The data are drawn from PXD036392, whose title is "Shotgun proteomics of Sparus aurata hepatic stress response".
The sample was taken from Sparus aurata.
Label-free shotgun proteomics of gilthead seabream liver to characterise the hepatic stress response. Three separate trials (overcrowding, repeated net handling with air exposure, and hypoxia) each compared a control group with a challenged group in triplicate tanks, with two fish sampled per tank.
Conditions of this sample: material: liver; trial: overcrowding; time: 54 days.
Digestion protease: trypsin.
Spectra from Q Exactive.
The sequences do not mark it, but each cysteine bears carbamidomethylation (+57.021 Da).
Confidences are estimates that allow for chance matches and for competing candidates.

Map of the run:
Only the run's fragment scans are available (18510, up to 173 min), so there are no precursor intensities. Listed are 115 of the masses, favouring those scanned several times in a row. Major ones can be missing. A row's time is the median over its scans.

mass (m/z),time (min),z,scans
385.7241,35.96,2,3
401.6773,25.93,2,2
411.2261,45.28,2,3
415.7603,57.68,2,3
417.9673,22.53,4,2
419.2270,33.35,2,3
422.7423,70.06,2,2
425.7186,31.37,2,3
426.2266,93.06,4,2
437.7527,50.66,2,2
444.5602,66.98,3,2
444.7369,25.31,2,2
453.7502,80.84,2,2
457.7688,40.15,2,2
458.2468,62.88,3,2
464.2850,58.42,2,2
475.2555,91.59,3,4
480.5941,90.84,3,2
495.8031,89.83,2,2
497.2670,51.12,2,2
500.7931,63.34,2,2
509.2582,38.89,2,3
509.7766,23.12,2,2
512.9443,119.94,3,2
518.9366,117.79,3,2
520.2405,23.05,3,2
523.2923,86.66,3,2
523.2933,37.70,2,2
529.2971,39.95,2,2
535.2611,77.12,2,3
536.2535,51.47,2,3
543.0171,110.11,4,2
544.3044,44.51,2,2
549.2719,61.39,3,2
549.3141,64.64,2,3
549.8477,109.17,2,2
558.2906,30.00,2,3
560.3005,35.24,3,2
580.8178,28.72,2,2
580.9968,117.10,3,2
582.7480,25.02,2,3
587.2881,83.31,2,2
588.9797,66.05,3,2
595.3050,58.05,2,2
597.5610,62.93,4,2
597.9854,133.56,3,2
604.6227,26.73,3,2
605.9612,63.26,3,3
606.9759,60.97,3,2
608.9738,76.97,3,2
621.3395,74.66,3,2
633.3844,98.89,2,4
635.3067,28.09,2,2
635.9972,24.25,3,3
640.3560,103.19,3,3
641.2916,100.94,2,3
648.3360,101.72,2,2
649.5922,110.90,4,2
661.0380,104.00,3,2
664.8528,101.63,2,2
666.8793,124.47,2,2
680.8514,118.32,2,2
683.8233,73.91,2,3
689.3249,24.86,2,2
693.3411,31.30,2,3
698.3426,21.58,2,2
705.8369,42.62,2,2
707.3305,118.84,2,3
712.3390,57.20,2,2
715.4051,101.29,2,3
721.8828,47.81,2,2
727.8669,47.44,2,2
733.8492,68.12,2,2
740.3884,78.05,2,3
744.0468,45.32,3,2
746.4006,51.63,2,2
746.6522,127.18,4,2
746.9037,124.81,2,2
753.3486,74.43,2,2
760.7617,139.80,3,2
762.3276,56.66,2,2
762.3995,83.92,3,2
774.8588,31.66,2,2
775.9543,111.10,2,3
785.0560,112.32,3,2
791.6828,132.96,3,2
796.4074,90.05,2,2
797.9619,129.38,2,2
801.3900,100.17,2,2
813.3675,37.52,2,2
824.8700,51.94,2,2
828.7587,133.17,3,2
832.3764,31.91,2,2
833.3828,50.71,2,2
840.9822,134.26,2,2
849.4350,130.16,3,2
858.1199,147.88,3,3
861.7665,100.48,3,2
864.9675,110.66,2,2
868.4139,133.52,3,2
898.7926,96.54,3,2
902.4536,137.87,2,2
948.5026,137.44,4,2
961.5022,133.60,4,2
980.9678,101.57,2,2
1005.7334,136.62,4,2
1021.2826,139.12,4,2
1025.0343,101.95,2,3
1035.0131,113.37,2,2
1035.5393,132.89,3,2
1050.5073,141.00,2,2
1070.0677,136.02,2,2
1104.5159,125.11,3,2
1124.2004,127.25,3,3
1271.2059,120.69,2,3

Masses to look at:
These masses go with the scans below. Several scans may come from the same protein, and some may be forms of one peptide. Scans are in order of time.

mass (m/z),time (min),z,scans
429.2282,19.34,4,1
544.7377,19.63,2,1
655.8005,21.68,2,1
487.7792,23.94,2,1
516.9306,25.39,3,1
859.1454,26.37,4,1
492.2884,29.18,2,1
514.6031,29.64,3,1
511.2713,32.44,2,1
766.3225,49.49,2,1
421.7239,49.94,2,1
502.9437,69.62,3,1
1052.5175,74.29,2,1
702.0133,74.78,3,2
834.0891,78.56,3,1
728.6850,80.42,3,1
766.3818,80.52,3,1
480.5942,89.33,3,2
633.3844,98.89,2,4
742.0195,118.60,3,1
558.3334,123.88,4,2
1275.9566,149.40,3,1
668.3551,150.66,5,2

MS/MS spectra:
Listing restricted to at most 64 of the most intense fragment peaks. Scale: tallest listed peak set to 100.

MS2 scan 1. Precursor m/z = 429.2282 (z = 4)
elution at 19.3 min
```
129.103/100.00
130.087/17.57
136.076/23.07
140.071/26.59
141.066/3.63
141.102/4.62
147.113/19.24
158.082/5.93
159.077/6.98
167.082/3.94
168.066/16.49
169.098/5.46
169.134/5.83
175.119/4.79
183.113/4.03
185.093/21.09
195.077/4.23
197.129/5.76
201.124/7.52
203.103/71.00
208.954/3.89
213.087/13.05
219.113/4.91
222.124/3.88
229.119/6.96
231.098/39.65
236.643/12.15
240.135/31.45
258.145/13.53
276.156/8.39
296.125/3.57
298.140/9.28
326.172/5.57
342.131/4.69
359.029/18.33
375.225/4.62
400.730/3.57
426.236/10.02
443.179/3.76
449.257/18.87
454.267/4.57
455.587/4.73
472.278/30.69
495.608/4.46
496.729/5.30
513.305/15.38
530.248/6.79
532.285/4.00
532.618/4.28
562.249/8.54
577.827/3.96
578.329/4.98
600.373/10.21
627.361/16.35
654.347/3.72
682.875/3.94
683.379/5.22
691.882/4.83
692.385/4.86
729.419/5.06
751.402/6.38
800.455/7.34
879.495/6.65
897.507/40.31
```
Peak assignments: no ion series assigned
Top hit: unidentified

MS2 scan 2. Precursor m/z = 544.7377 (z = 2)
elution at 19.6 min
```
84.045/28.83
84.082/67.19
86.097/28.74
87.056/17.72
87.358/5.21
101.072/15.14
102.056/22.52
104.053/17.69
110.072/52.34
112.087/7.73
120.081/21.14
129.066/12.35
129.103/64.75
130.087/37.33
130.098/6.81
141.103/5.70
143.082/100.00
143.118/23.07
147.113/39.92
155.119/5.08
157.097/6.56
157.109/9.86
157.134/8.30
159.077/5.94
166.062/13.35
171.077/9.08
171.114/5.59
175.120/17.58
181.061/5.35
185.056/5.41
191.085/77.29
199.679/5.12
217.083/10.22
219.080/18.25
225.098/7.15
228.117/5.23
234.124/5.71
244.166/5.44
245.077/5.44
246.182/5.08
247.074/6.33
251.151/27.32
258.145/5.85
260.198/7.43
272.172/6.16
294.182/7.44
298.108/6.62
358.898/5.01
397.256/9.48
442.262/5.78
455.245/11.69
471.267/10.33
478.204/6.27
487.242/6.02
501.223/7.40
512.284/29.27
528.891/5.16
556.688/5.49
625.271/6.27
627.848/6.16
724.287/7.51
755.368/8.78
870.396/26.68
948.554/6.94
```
Peak assignments: {"147.113": "y_1", "260.198": "y_2", "397.256": "y_3", "512.284": "y_4", "755.368": "y_6", "870.396": "y_7", "501.223": "y_8 2+", "219.080": "b_2", "129.103": "y_1-H2O", "130.087": "y_1-NH3", "191.085": "a_2", "84.045": "Imm-E-H2O", "84.082": "Imm-K-NH3", "86.097": "Imm-L/I", "87.056": "Imm-N", "102.056": "Imm-E", "104.053": "Imm-M", "110.072": "Imm-H"}
Top hit: SMDENDHLK, 0.99
Source protein: Thiol methyltransferase 1A (TMT1A, A0A671XVH7)

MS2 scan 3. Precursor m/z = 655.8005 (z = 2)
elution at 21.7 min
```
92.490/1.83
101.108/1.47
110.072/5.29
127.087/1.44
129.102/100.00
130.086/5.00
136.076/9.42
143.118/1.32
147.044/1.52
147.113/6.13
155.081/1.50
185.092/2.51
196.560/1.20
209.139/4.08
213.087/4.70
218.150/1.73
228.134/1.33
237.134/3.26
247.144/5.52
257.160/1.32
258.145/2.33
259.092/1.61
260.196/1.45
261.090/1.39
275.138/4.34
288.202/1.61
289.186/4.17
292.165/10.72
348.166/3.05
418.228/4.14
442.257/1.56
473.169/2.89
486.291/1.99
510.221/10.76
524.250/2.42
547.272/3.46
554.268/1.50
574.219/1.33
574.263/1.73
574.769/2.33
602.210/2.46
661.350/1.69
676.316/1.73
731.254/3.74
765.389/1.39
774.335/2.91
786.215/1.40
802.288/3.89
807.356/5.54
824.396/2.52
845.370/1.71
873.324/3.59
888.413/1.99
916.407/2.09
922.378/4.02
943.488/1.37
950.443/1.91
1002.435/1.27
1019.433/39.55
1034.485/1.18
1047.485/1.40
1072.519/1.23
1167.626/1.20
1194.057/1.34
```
Peak assignments: {"147.113": "y_1", "218.150": "y_2", "289.186": "y_3", "418.228": "y_4", "547.272": "y_5", "676.316": "y_6", "807.356": "y_7", "922.378": "y_8", "1019.433": "y_9", "510.221": "y_9 2+", "574.263": "y_10 2+", "292.165": "b_2", "129.102": "y_1-H2O", "130.086": "y_1-NH3", "275.138": "b_2-NH3", "473.169": "int. PDME", "602.210": "int. PDMEE", "731.254": "int. PDMEEE", "101.108": "Imm-K", "136.076": "Imm-Y", "574.769": "y_10 2+ iso1"}
Top hit: YKPDMEEEAAK, 0.99
Source protein: Proteasome subunit beta (PSMB7, A0A671XMX3)

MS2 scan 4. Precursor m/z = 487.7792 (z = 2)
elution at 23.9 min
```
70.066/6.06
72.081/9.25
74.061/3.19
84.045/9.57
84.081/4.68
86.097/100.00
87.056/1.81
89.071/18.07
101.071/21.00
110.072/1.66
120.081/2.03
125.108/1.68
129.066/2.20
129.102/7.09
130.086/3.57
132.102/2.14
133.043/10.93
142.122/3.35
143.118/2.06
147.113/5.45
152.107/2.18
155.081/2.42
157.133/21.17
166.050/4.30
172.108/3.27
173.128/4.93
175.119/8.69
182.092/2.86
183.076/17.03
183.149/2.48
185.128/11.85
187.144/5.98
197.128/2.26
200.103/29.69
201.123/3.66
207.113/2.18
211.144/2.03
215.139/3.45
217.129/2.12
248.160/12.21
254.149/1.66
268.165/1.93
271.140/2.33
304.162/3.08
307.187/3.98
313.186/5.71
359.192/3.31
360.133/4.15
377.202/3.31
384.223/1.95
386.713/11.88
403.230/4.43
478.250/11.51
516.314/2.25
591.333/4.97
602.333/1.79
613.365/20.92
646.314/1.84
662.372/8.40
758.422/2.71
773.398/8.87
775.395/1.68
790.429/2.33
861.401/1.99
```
Peak assignments: {"147.113": "y_1", "248.160": "y_2", "377.202": "y_3", "478.250": "y_4", "591.333": "y_5", "662.372": "y_6", "790.429": "y_7", "185.128": "b_2", "313.186": "b_3", "384.223": "b_4", "129.102": "y_1-H2O", "130.086": "y_1-NH3", "359.192": "y_3-H2O", "773.398": "y_7-NH3", "386.713": "y_7-H2O 2+", "157.133": "a_2", "187.144": "int. IT-CO", "197.128": "int. IT-H2O", "215.139": "int. IT", "271.140": "int. AQA", "74.061": "Imm-T", "84.045": "Imm-E-H2O", "84.081": "Imm-K-NH3", "86.097": "Imm-L/I", "101.071": "Imm-Q"}
Top hit: LAQAITETK, 0.99
Source protein: D-serine dehydratase (zgc:162816, A0A671YLA9)
Apparently also in the isolation window: AQCPIVER [z=2] - y_1 175.119, b_2 200.103, y_2 304.162, b_3 360.133, y_3 403.230, y_4 516.314, y_5 613.365

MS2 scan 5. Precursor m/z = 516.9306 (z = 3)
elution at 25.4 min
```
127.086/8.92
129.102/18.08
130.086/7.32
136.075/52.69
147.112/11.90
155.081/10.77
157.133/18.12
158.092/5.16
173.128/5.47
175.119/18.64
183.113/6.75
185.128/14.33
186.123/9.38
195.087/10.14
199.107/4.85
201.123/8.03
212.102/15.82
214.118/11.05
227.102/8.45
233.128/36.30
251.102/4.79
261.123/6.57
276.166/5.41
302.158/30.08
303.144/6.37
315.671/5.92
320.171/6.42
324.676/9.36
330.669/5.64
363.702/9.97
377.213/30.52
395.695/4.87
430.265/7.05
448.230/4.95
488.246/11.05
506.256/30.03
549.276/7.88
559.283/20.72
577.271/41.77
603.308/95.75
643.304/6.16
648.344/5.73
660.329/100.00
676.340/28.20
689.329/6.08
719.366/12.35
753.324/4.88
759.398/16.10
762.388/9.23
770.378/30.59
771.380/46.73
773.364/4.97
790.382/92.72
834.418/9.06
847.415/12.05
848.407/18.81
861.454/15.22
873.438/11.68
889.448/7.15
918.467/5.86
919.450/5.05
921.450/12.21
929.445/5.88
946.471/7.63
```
Peak assignments: {"175.119": "y_1", "276.166": "y_2", "377.213": "y_3", "506.256": "y_4", "603.308": "y_5", "302.158": "y_5 2+", "660.329": "y_6", "330.669": "y_6 2+", "759.398": "y_7", "873.438": "y_8", "320.171": "b_2", "448.230": "b_3", "577.271": "b_4", "676.340": "b_5", "790.382": "b_6", "395.695": "b_6 2+", "889.448": "b_7", "946.471": "b_8", "158.092": "y_1-NH3", "488.246": "y_4-H2O", "643.304": "y_6-NH3", "303.144": "b_2-NH3", "929.445": "b_8-NH3", "549.276": "a_4", "648.344": "a_5", "762.388": "a_6", "861.454": "a_7", "127.086": "int. GP-CO", "155.081": "int. GP", "186.123": "int. VN-CO", "199.107": "int. PE-CO", "214.118": "int. VN", "227.102": "int. PE", "136.075": "Imm-Y"}
Top hit: YRQEVNVGPETTR, 0.99
Source protein: Complement C3-like (LOC115576905, A0A671YCL8)

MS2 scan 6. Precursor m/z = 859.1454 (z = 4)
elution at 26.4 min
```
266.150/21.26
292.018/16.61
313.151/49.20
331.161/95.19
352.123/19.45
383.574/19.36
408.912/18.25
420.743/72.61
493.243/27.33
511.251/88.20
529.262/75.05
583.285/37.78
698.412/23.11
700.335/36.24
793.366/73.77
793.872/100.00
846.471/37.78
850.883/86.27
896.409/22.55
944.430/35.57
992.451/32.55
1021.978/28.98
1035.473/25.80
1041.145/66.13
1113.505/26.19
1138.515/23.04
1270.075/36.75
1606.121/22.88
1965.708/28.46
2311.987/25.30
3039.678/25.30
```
Peak assignments: {"420.743": "y_7 2+", "700.335": "y_13 2+", "793.366": "y_15 2+", "850.883": "y_16 2+", "992.451": "y_19 2+", "1113.505": "y_22 2+", "1270.075": "y_25 2+", "1041.145": "y_31 3+", "313.151": "b_3", "944.430": "b_20-H2O 2+", "583.285": "int. PGDQGK", "793.872": "y_15 2+ iso1"}
Top hit: SPQPGDQGKPTDGQGPSVDGEGSGENDGVRPQQR, 0.60
Source protein: Y-box binding protein 2 (YBX2, A0A671W9V7), if the peptide is right

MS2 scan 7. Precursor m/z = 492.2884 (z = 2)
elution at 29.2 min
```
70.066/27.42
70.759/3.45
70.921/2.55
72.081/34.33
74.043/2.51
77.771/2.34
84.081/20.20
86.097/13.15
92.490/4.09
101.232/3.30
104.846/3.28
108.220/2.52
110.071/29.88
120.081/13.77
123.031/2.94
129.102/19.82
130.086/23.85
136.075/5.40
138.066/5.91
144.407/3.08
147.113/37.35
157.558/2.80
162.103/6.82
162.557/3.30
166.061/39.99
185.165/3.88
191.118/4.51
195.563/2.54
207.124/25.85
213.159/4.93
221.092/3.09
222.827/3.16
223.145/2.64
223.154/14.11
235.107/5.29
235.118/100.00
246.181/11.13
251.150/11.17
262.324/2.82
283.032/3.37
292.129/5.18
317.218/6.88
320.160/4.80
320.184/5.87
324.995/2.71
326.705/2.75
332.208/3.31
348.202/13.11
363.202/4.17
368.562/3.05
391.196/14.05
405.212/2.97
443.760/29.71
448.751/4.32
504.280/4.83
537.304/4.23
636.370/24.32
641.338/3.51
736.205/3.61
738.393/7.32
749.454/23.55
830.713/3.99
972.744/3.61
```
Peak assignments: {"147.113": "y_1", "246.181": "y_2", "317.218": "y_3", "537.304": "y_5", "636.370": "y_6", "749.454": "y_7", "443.760": "y_8 2+", "235.118": "b_2", "348.202": "b_3", "738.393": "b_7", "129.102": "y_1-H2O", "130.086": "y_1-NH3", "207.124": "a_2", "185.165": "int. IV-CO", "213.159": "int. IV", "221.092": "int. GY", "223.154": "int. HI-CO", "235.107": "int. YA", "251.150": "int. HI", "292.129": "int. GYA", "320.160": "int. VGY", "391.196": "int. VGYA", "70.066": "Imm-P", "72.081": "Imm-V", "84.081": "Imm-K-NH3", "86.097": "Imm-L/I", "110.071": "Imm-H", "136.075": "Imm-Y"}
Top hit: PHIVGYAVK, 0.99
Source protein: Thiol methyltransferase 1A (TMT1A, A0A671XVH7)

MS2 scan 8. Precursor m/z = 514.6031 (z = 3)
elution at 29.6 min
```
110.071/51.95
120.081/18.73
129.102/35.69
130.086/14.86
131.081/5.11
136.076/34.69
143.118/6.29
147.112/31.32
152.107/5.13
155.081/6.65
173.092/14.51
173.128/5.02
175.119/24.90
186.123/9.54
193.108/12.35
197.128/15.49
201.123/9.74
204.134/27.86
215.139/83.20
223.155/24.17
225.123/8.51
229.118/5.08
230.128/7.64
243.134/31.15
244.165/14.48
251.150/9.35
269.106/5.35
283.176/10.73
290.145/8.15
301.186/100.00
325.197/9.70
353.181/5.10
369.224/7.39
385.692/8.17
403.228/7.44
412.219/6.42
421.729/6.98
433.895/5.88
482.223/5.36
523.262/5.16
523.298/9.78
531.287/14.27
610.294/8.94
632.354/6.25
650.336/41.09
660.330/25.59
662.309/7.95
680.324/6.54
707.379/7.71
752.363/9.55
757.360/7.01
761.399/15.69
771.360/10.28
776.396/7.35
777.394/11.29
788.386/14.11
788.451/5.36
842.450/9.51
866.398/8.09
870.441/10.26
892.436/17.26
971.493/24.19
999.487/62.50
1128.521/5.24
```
Peak assignments: {"147.112": "y_1", "204.134": "y_2", "301.186": "y_3", "680.324": "y_6", "650.336": "y_12 2+", "433.895": "y_12 3+", "243.134": "b_2", "129.102": "y_1-H2O", "130.086": "y_1-NH3", "186.123": "y_2-H2O", "283.176": "y_3-H2O", "412.219": "y_4-H2O", "662.309": "y_6-H2O", "225.123": "b_2-H2O", "215.139": "a_2", "325.197": "int. PAR", "523.298": "int. PARPT", "136.076": "Imm-Y"}
Top hit: LEPARPTPSYEPGK, 0.90
Source protein: Complement C3-like (LOC115576905, A0A671YCL8)

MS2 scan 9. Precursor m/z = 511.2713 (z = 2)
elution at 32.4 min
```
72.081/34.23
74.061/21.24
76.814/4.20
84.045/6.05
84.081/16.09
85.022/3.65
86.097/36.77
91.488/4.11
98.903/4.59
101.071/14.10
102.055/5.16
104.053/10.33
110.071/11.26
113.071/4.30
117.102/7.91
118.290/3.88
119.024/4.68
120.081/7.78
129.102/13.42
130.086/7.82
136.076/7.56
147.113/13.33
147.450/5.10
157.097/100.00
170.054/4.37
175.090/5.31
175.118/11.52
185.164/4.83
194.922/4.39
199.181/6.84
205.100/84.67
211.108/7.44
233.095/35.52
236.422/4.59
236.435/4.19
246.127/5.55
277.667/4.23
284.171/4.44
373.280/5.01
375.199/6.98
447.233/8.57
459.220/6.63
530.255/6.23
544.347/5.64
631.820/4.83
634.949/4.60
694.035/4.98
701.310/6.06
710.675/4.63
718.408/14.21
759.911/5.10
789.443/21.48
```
Peak assignments: {"147.113": "y_1", "373.280": "y_3", "544.347": "y_5", "718.408": "y_7", "789.443": "y_8", "233.095": "b_2", "129.102": "y_1-H2O", "130.086": "y_1-NH3", "74.061": "a_1", "205.100": "a_2", "84.081": "Imm-K-NH3", "86.097": "Imm-L/I", "104.053": "Imm-M"}
Top hit: TMASSGNLIK, 0.99
Source protein: Cytochrome b-c1 complex subunit 2 (UQCRC2, A0A0F6MX55)

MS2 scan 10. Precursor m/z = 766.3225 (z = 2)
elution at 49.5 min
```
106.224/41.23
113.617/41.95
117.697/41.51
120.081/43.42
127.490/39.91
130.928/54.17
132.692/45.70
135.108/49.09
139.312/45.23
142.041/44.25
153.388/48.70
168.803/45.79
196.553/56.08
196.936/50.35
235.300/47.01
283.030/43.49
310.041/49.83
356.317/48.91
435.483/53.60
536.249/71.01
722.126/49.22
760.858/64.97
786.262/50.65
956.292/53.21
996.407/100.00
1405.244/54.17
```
Peak assignments: {"536.249": "b_5"}
Top hit: GHVQNMDGMGGSDAR, 0.60
Source protein: Death inducer-obliterator 1 (A0A671UU60), if the peptide is right

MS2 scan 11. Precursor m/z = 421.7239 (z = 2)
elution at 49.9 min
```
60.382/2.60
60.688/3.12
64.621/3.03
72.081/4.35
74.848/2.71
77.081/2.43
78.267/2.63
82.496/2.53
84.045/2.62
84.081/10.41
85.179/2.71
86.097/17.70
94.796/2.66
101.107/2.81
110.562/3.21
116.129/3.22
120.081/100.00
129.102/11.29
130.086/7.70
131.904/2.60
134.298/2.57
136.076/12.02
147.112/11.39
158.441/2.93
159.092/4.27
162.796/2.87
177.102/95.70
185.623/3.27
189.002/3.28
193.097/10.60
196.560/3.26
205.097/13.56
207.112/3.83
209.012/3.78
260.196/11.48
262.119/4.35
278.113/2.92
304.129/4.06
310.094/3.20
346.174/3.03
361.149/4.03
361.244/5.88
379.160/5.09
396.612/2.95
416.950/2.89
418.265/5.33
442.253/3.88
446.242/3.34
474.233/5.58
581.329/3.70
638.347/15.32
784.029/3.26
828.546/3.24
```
Peak assignments: {"147.112": "y_1", "260.196": "y_2", "361.244": "y_3", "418.265": "y_4", "581.329": "y_5", "638.347": "y_6", "205.097": "b_2", "262.119": "b_3", "129.102": "y_1-H2O", "130.086": "y_1-NH3", "177.102": "a_2", "278.113": "int. GYG", "379.160": "int. GYGT", "84.081": "Imm-K-NH3", "86.097": "Imm-L/I", "101.107": "Imm-K", "120.081": "Imm-F", "136.076": "Imm-Y"}
Top hit: GFGYGTLK, 0.99
Source protein: Non-selective voltage-gated ion channel VDAC3 (vdac3, A0A671YLW9)

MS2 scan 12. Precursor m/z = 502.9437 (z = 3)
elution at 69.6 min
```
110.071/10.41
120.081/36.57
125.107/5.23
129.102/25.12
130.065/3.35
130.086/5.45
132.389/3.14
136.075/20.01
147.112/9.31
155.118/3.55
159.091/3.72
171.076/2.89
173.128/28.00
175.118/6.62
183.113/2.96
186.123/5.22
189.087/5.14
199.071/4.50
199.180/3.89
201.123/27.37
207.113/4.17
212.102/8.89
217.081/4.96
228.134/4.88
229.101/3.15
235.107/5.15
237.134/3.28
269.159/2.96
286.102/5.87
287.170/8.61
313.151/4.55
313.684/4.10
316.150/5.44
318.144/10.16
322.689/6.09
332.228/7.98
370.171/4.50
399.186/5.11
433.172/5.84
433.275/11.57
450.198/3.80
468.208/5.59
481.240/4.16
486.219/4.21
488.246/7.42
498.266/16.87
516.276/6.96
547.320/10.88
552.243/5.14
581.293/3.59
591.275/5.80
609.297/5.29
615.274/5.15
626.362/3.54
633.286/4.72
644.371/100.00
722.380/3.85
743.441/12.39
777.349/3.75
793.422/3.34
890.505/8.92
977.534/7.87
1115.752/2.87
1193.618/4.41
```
Peak assignments: {"147.112": "y_1", "332.228": "y_3", "433.275": "y_4", "547.320": "y_5", "644.371": "y_6", "322.689": "y_6 2+", "743.441": "y_7", "890.505": "y_8", "977.534": "y_9", "1193.618": "y_11", "201.123": "b_2", "129.102": "y_1-H2O", "130.086": "y_1-NH3", "626.362": "y_6-H2O", "313.684": "y_6-H2O 2+", "183.113": "b_2-H2O", "173.128": "a_2", "171.076": "int. TS-H2O", "186.123": "int. GK", "189.087": "int. TS", "199.071": "int. DT-H2O", "207.113": "int. SF-CO", "212.102": "int. PN", "217.081": "int. DT", "235.107": "int. SF", "269.159": "int. TGK-H2O", "287.170": "int. TGK", "313.151": "int. PNT", "316.150": "int. SLD", "370.171": "int. PNTG", "498.266": "int. PNTGK", "120.081": "Imm-F"}
Top hit: LSLDTSFVPNTGKK, 0.99
Source protein: Non-selective voltage-gated ion channel VDAC3 (vdac3, A0A671YLW9)

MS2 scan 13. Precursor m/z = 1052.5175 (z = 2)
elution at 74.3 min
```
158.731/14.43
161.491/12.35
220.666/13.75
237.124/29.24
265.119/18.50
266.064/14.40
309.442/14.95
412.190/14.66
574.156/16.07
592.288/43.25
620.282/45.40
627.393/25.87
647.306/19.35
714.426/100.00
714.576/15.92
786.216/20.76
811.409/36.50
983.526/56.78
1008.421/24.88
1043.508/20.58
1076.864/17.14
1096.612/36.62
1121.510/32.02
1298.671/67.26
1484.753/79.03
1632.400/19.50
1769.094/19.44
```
Peak assignments: {"627.393": "y_5", "714.426": "y_6", "983.526": "y_9", "1096.612": "y_10", "1298.671": "y_12", "1484.753": "y_13", "811.409": "y_14 2+", "265.119": "b_2", "412.190": "b_3", "620.282": "b_5", "1008.421": "b_8", "1121.510": "b_9", "237.124": "a_2", "592.288": "a_5", "1043.508": "precursor-H2O 2+"}
Top hit: TYFAHWSDLGPDSPQVRK, 0.99
Source protein: Alpha-2 globin (Q19LH2)

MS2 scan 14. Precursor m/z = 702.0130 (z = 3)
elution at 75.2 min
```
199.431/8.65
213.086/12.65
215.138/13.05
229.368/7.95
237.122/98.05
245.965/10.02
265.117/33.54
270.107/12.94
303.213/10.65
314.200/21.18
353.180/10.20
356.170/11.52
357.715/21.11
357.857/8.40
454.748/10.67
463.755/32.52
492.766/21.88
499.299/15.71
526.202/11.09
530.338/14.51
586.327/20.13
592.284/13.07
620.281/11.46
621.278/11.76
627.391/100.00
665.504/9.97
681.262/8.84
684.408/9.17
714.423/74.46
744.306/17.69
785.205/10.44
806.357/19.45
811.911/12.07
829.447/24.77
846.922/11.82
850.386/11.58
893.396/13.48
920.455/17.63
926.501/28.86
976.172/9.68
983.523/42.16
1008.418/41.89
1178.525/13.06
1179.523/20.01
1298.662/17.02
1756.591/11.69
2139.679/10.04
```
Same neutral mass as scan 13, in a different charge state. Shared peaks include scan 13's b_2, b_5, b_8, y_5, y_6, y_9 and y_12.
Peak assignments: {"303.213": "y_2", "530.338": "y_4", "627.391": "y_5", "314.200": "y_5 2+", "714.423": "y_6", "357.715": "y_6 2+", "829.447": "y_7", "926.501": "y_8", "463.755": "y_8 2+", "983.523": "y_9", "1298.662": "y_12", "846.922": "y_15 2+", "920.455": "y_16 2+", "265.117": "b_2", "620.281": "b_5", "806.357": "b_6", "893.396": "b_7", "1008.418": "b_8", "1178.525": "b_10", "454.748": "y_8-H2O 2+", "237.122": "a_2", "592.284": "a_5", "213.086": "int. PD", "270.107": "int. GPD", "356.170": "int. FAH", "526.202": "int. HWSD"}
Top hit: TYFAHWSDLGPDSPQVRK, 0.99
Source protein: Alpha-2 globin (Q19LH2)

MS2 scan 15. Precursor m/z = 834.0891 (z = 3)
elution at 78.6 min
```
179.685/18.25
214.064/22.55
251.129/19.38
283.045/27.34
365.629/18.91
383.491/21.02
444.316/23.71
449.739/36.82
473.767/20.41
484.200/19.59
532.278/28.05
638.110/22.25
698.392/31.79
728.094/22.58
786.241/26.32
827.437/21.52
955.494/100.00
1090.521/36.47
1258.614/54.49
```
Peak assignments: {"444.316": "y_4", "1090.521": "y_10", "1258.614": "y_12", "698.392": "b_8", "827.437": "b_9", "449.739": "b_10 2+", "955.494": "b_11", "484.200": "int. PAADE"}
Top hit: RAAVASAAEAGISSPAADESEDALLK, 0.90
Source protein: 26S proteasome non-ATPase regulatory subunit 4 (PSMD4, A0A2R2YUM6)

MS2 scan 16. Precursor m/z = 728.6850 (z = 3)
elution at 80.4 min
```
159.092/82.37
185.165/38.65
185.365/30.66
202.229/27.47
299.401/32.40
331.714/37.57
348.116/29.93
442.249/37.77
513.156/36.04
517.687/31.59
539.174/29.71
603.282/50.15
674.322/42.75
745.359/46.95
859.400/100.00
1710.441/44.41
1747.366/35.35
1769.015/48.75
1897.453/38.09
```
Peak assignments: {"603.282": "y_5", "674.322": "y_6", "745.359": "y_7", "859.400": "y_8", "185.165": "a_2", "159.092": "Imm-W"}
Top hit: VLEKPEEQWWNAANQEGR, 0.60
Source protein: Adapter molecule crk (CRK, A0A671VWD4), if the peptide is right

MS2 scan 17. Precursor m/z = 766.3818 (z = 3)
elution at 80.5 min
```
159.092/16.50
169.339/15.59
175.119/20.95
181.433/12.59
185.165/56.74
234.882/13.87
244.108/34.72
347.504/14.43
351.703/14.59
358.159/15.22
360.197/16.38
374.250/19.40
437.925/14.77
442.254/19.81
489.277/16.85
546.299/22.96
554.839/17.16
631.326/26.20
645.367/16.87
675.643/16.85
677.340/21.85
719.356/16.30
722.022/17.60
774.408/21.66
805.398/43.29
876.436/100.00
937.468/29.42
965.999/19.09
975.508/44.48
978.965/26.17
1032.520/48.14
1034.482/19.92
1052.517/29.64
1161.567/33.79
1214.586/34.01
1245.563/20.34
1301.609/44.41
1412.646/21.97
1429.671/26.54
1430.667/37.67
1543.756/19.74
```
Peak assignments: {"175.119": "y_1", "374.250": "y_3", "489.277": "y_4", "645.367": "y_6", "774.408": "y_7", "937.468": "y_8", "1214.586": "y_10", "1301.609": "y_11", "1429.671": "y_12", "978.965": "y_17 2+", "1034.482": "y_9-NH3", "1412.646": "y_12-NH3", "185.165": "a_2", "358.159": "int. DEL", "1430.667": "y_12 iso1"}
Top hit: IVQGDELIQSYNYEGVDAKR, 0.99
Source protein: Cellular retinoic acid-binding protein 1 (FABP2, A0A671WDA2)
Apparently also in the isolation window: GWEEGVAQMSVGQR [z=2] - b_2 244.108, y_3 360.197, y_5 546.299, y_6 677.340, y_7 805.398, y_8 876.436, y_9 975.508, y_10 1032.520, y_11 1161.567

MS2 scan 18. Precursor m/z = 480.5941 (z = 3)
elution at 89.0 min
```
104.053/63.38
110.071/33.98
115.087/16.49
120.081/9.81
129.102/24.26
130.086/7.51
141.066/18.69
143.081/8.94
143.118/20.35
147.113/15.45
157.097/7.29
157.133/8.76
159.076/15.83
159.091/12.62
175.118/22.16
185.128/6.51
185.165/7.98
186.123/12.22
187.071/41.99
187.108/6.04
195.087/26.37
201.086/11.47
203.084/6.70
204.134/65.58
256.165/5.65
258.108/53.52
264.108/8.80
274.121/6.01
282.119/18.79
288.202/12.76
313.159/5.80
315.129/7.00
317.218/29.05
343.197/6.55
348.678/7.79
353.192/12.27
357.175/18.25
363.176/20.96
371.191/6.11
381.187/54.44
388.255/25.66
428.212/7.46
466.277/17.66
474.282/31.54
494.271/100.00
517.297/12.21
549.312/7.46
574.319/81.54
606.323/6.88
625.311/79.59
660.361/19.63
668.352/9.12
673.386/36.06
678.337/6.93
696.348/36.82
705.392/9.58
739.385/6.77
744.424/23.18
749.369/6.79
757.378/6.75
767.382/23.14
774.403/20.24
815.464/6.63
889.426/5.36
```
Peak assignments: {"147.113": "y_1", "204.134": "y_2", "317.218": "y_3", "388.255": "y_4", "517.297": "y_5", "574.319": "y_6", "673.386": "y_7", "744.424": "y_8", "815.464": "y_9", "195.087": "b_2", "282.119": "b_3", "381.187": "b_4", "494.271": "b_5", "625.311": "b_6", "313.159": "b_6 2+", "696.348": "b_7", "348.678": "b_7 2+", "767.382": "b_8", "129.102": "y_1-H2O", "130.086": "y_1-NH3", "186.123": "y_2-H2O", "187.108": "y_2-NH3", "264.108": "b_3-H2O", "363.176": "b_4-H2O", "678.337": "b_7-H2O", "749.369": "b_8-H2O", "353.192": "a_4", "466.277": "a_5", "668.352": "a_7", "739.385": "a_8", "115.087": "int. AA-CO", "143.081": "int. AA", "157.097": "int. VG", "157.133": "int. AI-CO", "159.076": "int. GE-CO", "185.128": "int. AI", "187.071": "int. GE", "201.086": "int. EA", "203.084": "int. MA", "258.108": "int. GEA", "274.121": "int. MAA", "357.175": "int. AVGE", "371.191": "int. GEAI", "104.053": "Imm-M", "110.071": "Imm-H"}
Top hit: HGSVIMAAVGEAIGK, 0.99
Source protein: Alpha-2 globin (Q19LH2)

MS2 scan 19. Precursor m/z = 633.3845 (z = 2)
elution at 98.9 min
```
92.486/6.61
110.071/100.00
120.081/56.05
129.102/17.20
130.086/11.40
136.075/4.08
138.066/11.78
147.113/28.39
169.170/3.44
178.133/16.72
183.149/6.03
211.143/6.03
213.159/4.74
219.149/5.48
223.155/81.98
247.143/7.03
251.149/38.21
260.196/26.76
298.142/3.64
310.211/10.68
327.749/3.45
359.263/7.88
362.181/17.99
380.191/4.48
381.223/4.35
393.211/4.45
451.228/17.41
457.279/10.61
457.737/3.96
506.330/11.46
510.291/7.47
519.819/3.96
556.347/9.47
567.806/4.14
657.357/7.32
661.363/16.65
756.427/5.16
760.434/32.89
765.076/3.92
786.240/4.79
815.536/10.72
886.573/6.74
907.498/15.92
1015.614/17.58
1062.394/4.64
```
Peak assignments: {"147.113": "y_1", "260.196": "y_2", "359.263": "y_3", "506.330": "y_4", "815.536": "y_7", "886.573": "y_8", "1015.614": "y_9", "251.149": "b_2", "380.191": "b_3", "451.228": "b_4", "661.363": "b_6", "760.434": "b_7", "907.498": "b_8", "129.102": "y_1-H2O", "130.086": "y_1-NH3", "362.181": "b_3-H2O", "223.155": "a_2", "183.149": "int. PL-CO", "211.143": "int. PL", "213.159": "int. LV", "219.149": "int. VF-CO", "247.143": "int. VF", "310.211": "int. PLV", "457.279": "int. PLVF", "556.347": "int. PLVFV", "110.071": "Imm-H", "120.081": "Imm-F"}
Top hit: HIEAPLVFVIK, 0.99
Source protein: Thiol methyltransferase 1A (TMT1A, A0A671XVH7)

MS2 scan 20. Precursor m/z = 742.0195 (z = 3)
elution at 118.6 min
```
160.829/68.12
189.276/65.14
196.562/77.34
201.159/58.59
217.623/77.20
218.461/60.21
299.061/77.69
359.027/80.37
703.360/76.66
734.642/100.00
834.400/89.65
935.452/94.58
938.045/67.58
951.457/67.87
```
Peak assignments: {"703.360": "y_6", "834.400": "y_7", "935.452": "y_8"}
Top hit: WNTDNTLTTEITMEDQLAK, 0.60
Source protein: Non-selective voltage-gated ion channel VDAC3 (vdac3, A0A671YLW9), if the peptide is right

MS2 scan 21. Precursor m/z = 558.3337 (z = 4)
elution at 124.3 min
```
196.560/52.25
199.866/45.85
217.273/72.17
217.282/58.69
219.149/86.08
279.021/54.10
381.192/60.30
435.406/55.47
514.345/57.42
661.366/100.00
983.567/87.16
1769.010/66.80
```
Peak assignments: {"983.567": "y_9", "661.366": "b_6"}
Top hit: HIEAPLVFVIKPHIVGYAVK, 0.60
Source protein: Thiol methyltransferase 1A (TMT1A, A0A671XVH7), if the peptide is right

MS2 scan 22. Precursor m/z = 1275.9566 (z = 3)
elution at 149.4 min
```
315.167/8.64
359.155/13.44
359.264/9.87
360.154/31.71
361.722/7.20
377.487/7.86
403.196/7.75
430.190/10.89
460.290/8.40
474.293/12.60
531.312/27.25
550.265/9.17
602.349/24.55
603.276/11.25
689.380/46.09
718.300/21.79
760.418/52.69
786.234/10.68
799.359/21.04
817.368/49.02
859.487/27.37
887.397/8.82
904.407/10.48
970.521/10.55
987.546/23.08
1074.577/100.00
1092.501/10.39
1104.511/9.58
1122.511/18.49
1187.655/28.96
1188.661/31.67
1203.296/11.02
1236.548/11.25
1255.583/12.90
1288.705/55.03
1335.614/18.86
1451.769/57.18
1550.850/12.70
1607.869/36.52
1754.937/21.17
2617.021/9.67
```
Peak assignments: {"359.264": "y_3", "474.293": "y_4", "531.312": "y_5", "602.349": "y_6", "689.380": "y_7", "760.418": "y_8", "859.487": "y_9", "987.546": "y_10", "1074.577": "y_11", "1187.655": "y_12", "1288.705": "y_13", "1451.769": "y_14", "1550.850": "y_15", "1607.869": "y_16", "1754.937": "y_17", "359.155": "b_4", "603.276": "b_6", "718.300": "b_7", "817.368": "b_8", "904.407": "b_9", "1122.511": "b_11", "1236.548": "b_12", "1335.614": "b_13", "970.521": "y_10-NH3", "799.359": "b_8-H2O", "315.167": "int. SQV", "360.154": "int. DPF", "1188.661": "y_12 iso1"}
Top hit: ATADPFDVSAFNVNYSDSGLFGVYTISQVASAGDVIK, 0.99
Source protein: Cytochrome b-c1 complex subunit 2 (UQCRC2, A0A0F6MX55)

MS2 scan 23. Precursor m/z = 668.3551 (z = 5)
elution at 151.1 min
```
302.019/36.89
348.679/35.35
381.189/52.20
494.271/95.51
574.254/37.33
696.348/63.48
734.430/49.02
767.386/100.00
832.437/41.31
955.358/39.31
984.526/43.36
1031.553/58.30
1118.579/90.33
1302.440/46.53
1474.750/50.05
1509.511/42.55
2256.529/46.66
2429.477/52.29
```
Compared with scan 18, this peptide measures about 1897.98 Da heavier. The peaks in common include scan 18's b_4, b_5, b_7, b_7 2+ and b_8.
Peak assignments: {"1031.553": "y_9", "1118.579": "y_10", "381.189": "b_4", "494.271": "b_5", "696.348": "b_7", "348.679": "b_7 2+", "767.386": "b_8"}
Top hit: HGSVIMAAVGEAIGKIDDLTGALSSLSELHAFK, 0.60
Source protein: Alpha-2 globin (Q19LH2), if the peptide is right

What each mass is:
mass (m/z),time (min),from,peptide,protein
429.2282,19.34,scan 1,unknown,-
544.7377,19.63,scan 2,SMDENDHLK,TMT1A
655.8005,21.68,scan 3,YKPDMEEEAAK,PSMB7
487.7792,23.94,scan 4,LAQAITETK,D-serine dehydratase (A0A671YLA9)
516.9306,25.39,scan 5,YRQEVNVGPETTR,Complement C3-like (A0A671YCL8)
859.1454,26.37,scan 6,SPQPGDQGKPTDGQGPSVDGEGSGENDGVRPQQR (uncertain),"YBX2, if the peptide is right"
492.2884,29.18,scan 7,PHIVGYAVK,TMT1A
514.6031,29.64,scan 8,LEPARPTPSYEPGK,Complement C3-like (A0A671YCL8)
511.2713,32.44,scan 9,TMASSGNLIK,UQCRC2
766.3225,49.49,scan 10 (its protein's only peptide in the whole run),GHVQNMDGMGGSDAR (uncertain),"Death inducer-obliterator 1 (A0A671UU60), if the peptide is right (rests on one peptide)"
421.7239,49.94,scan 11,GFGYGTLK,vdac3
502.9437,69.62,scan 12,LSLDTSFVPNTGKK,vdac3
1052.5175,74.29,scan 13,TYFAHWSDLGPDSPQVRK,Alpha-2 globin (Q19LH2)
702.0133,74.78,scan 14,TYFAHWSDLGPDSPQVRK,Alpha-2 globin (Q19LH2)
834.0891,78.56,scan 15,RAAVASAAEAGISSPAADESEDALLK,PSMD4
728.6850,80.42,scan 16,VLEKPEEQWWNAANQEGR (uncertain),"CRK, if the peptide is right"
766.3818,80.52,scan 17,IVQGDELIQSYNYEGVDAKR,FABP2
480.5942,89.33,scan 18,HGSVIMAAVGEAIGK,Alpha-2 globin (Q19LH2)
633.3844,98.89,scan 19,HIEAPLVFVIK,TMT1A
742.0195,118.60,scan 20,WNTDNTLTTEITMEDQLAK (uncertain),"vdac3, if the peptide is right"
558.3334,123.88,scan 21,HIEAPLVFVIKPHIVGYAVK (uncertain),"TMT1A, if the peptide is right"
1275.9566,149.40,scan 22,ATADPFDVSAFNVNYSDSGLFGVYTISQVASAGDVIK,UQCRC2
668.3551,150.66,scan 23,HGSVIMAAVGEAIGKIDDLTGALSSLSELHAFK (uncertain),"Alpha-2 globin (Q19LH2), if the peptide is right"

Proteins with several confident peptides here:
- Scans 2, 7 and 19: 3 peptides of Thiol methyltransferase 1A (TMT1A, A0A671XVH7). These scans cover residues 109-117 and 223-242 of its 242 residues. Scan 21 may belong here too.
- Scans 5 and 8: 2 peptides of Complement C3-like (LOC115576905, A0A671YCL8). These scans cover residues 555-568 and 877-889 of its 1658 residues.
- Scans 9 and 22: 2 peptides of Cytochrome b-c1 complex subunit 2 (UQCRC2, A0A0F6MX55). These scans cover residues 322-358 and 443-452 of its 459 residues.
- Scans 11 and 12: 2 peptides of Non-selective voltage-gated ion channel VDAC3 (vdac3, A0A671YLW9). These scans cover residues 51-58 and 127-140 of its 313 residues. Scan 20 may belong here too.
- Scans 13, 14 and 18: 2 peptides of Alpha-2 globin (Q19LH2). These scans cover residues 42-74 of its 143 residues. Scan 23 may belong here too.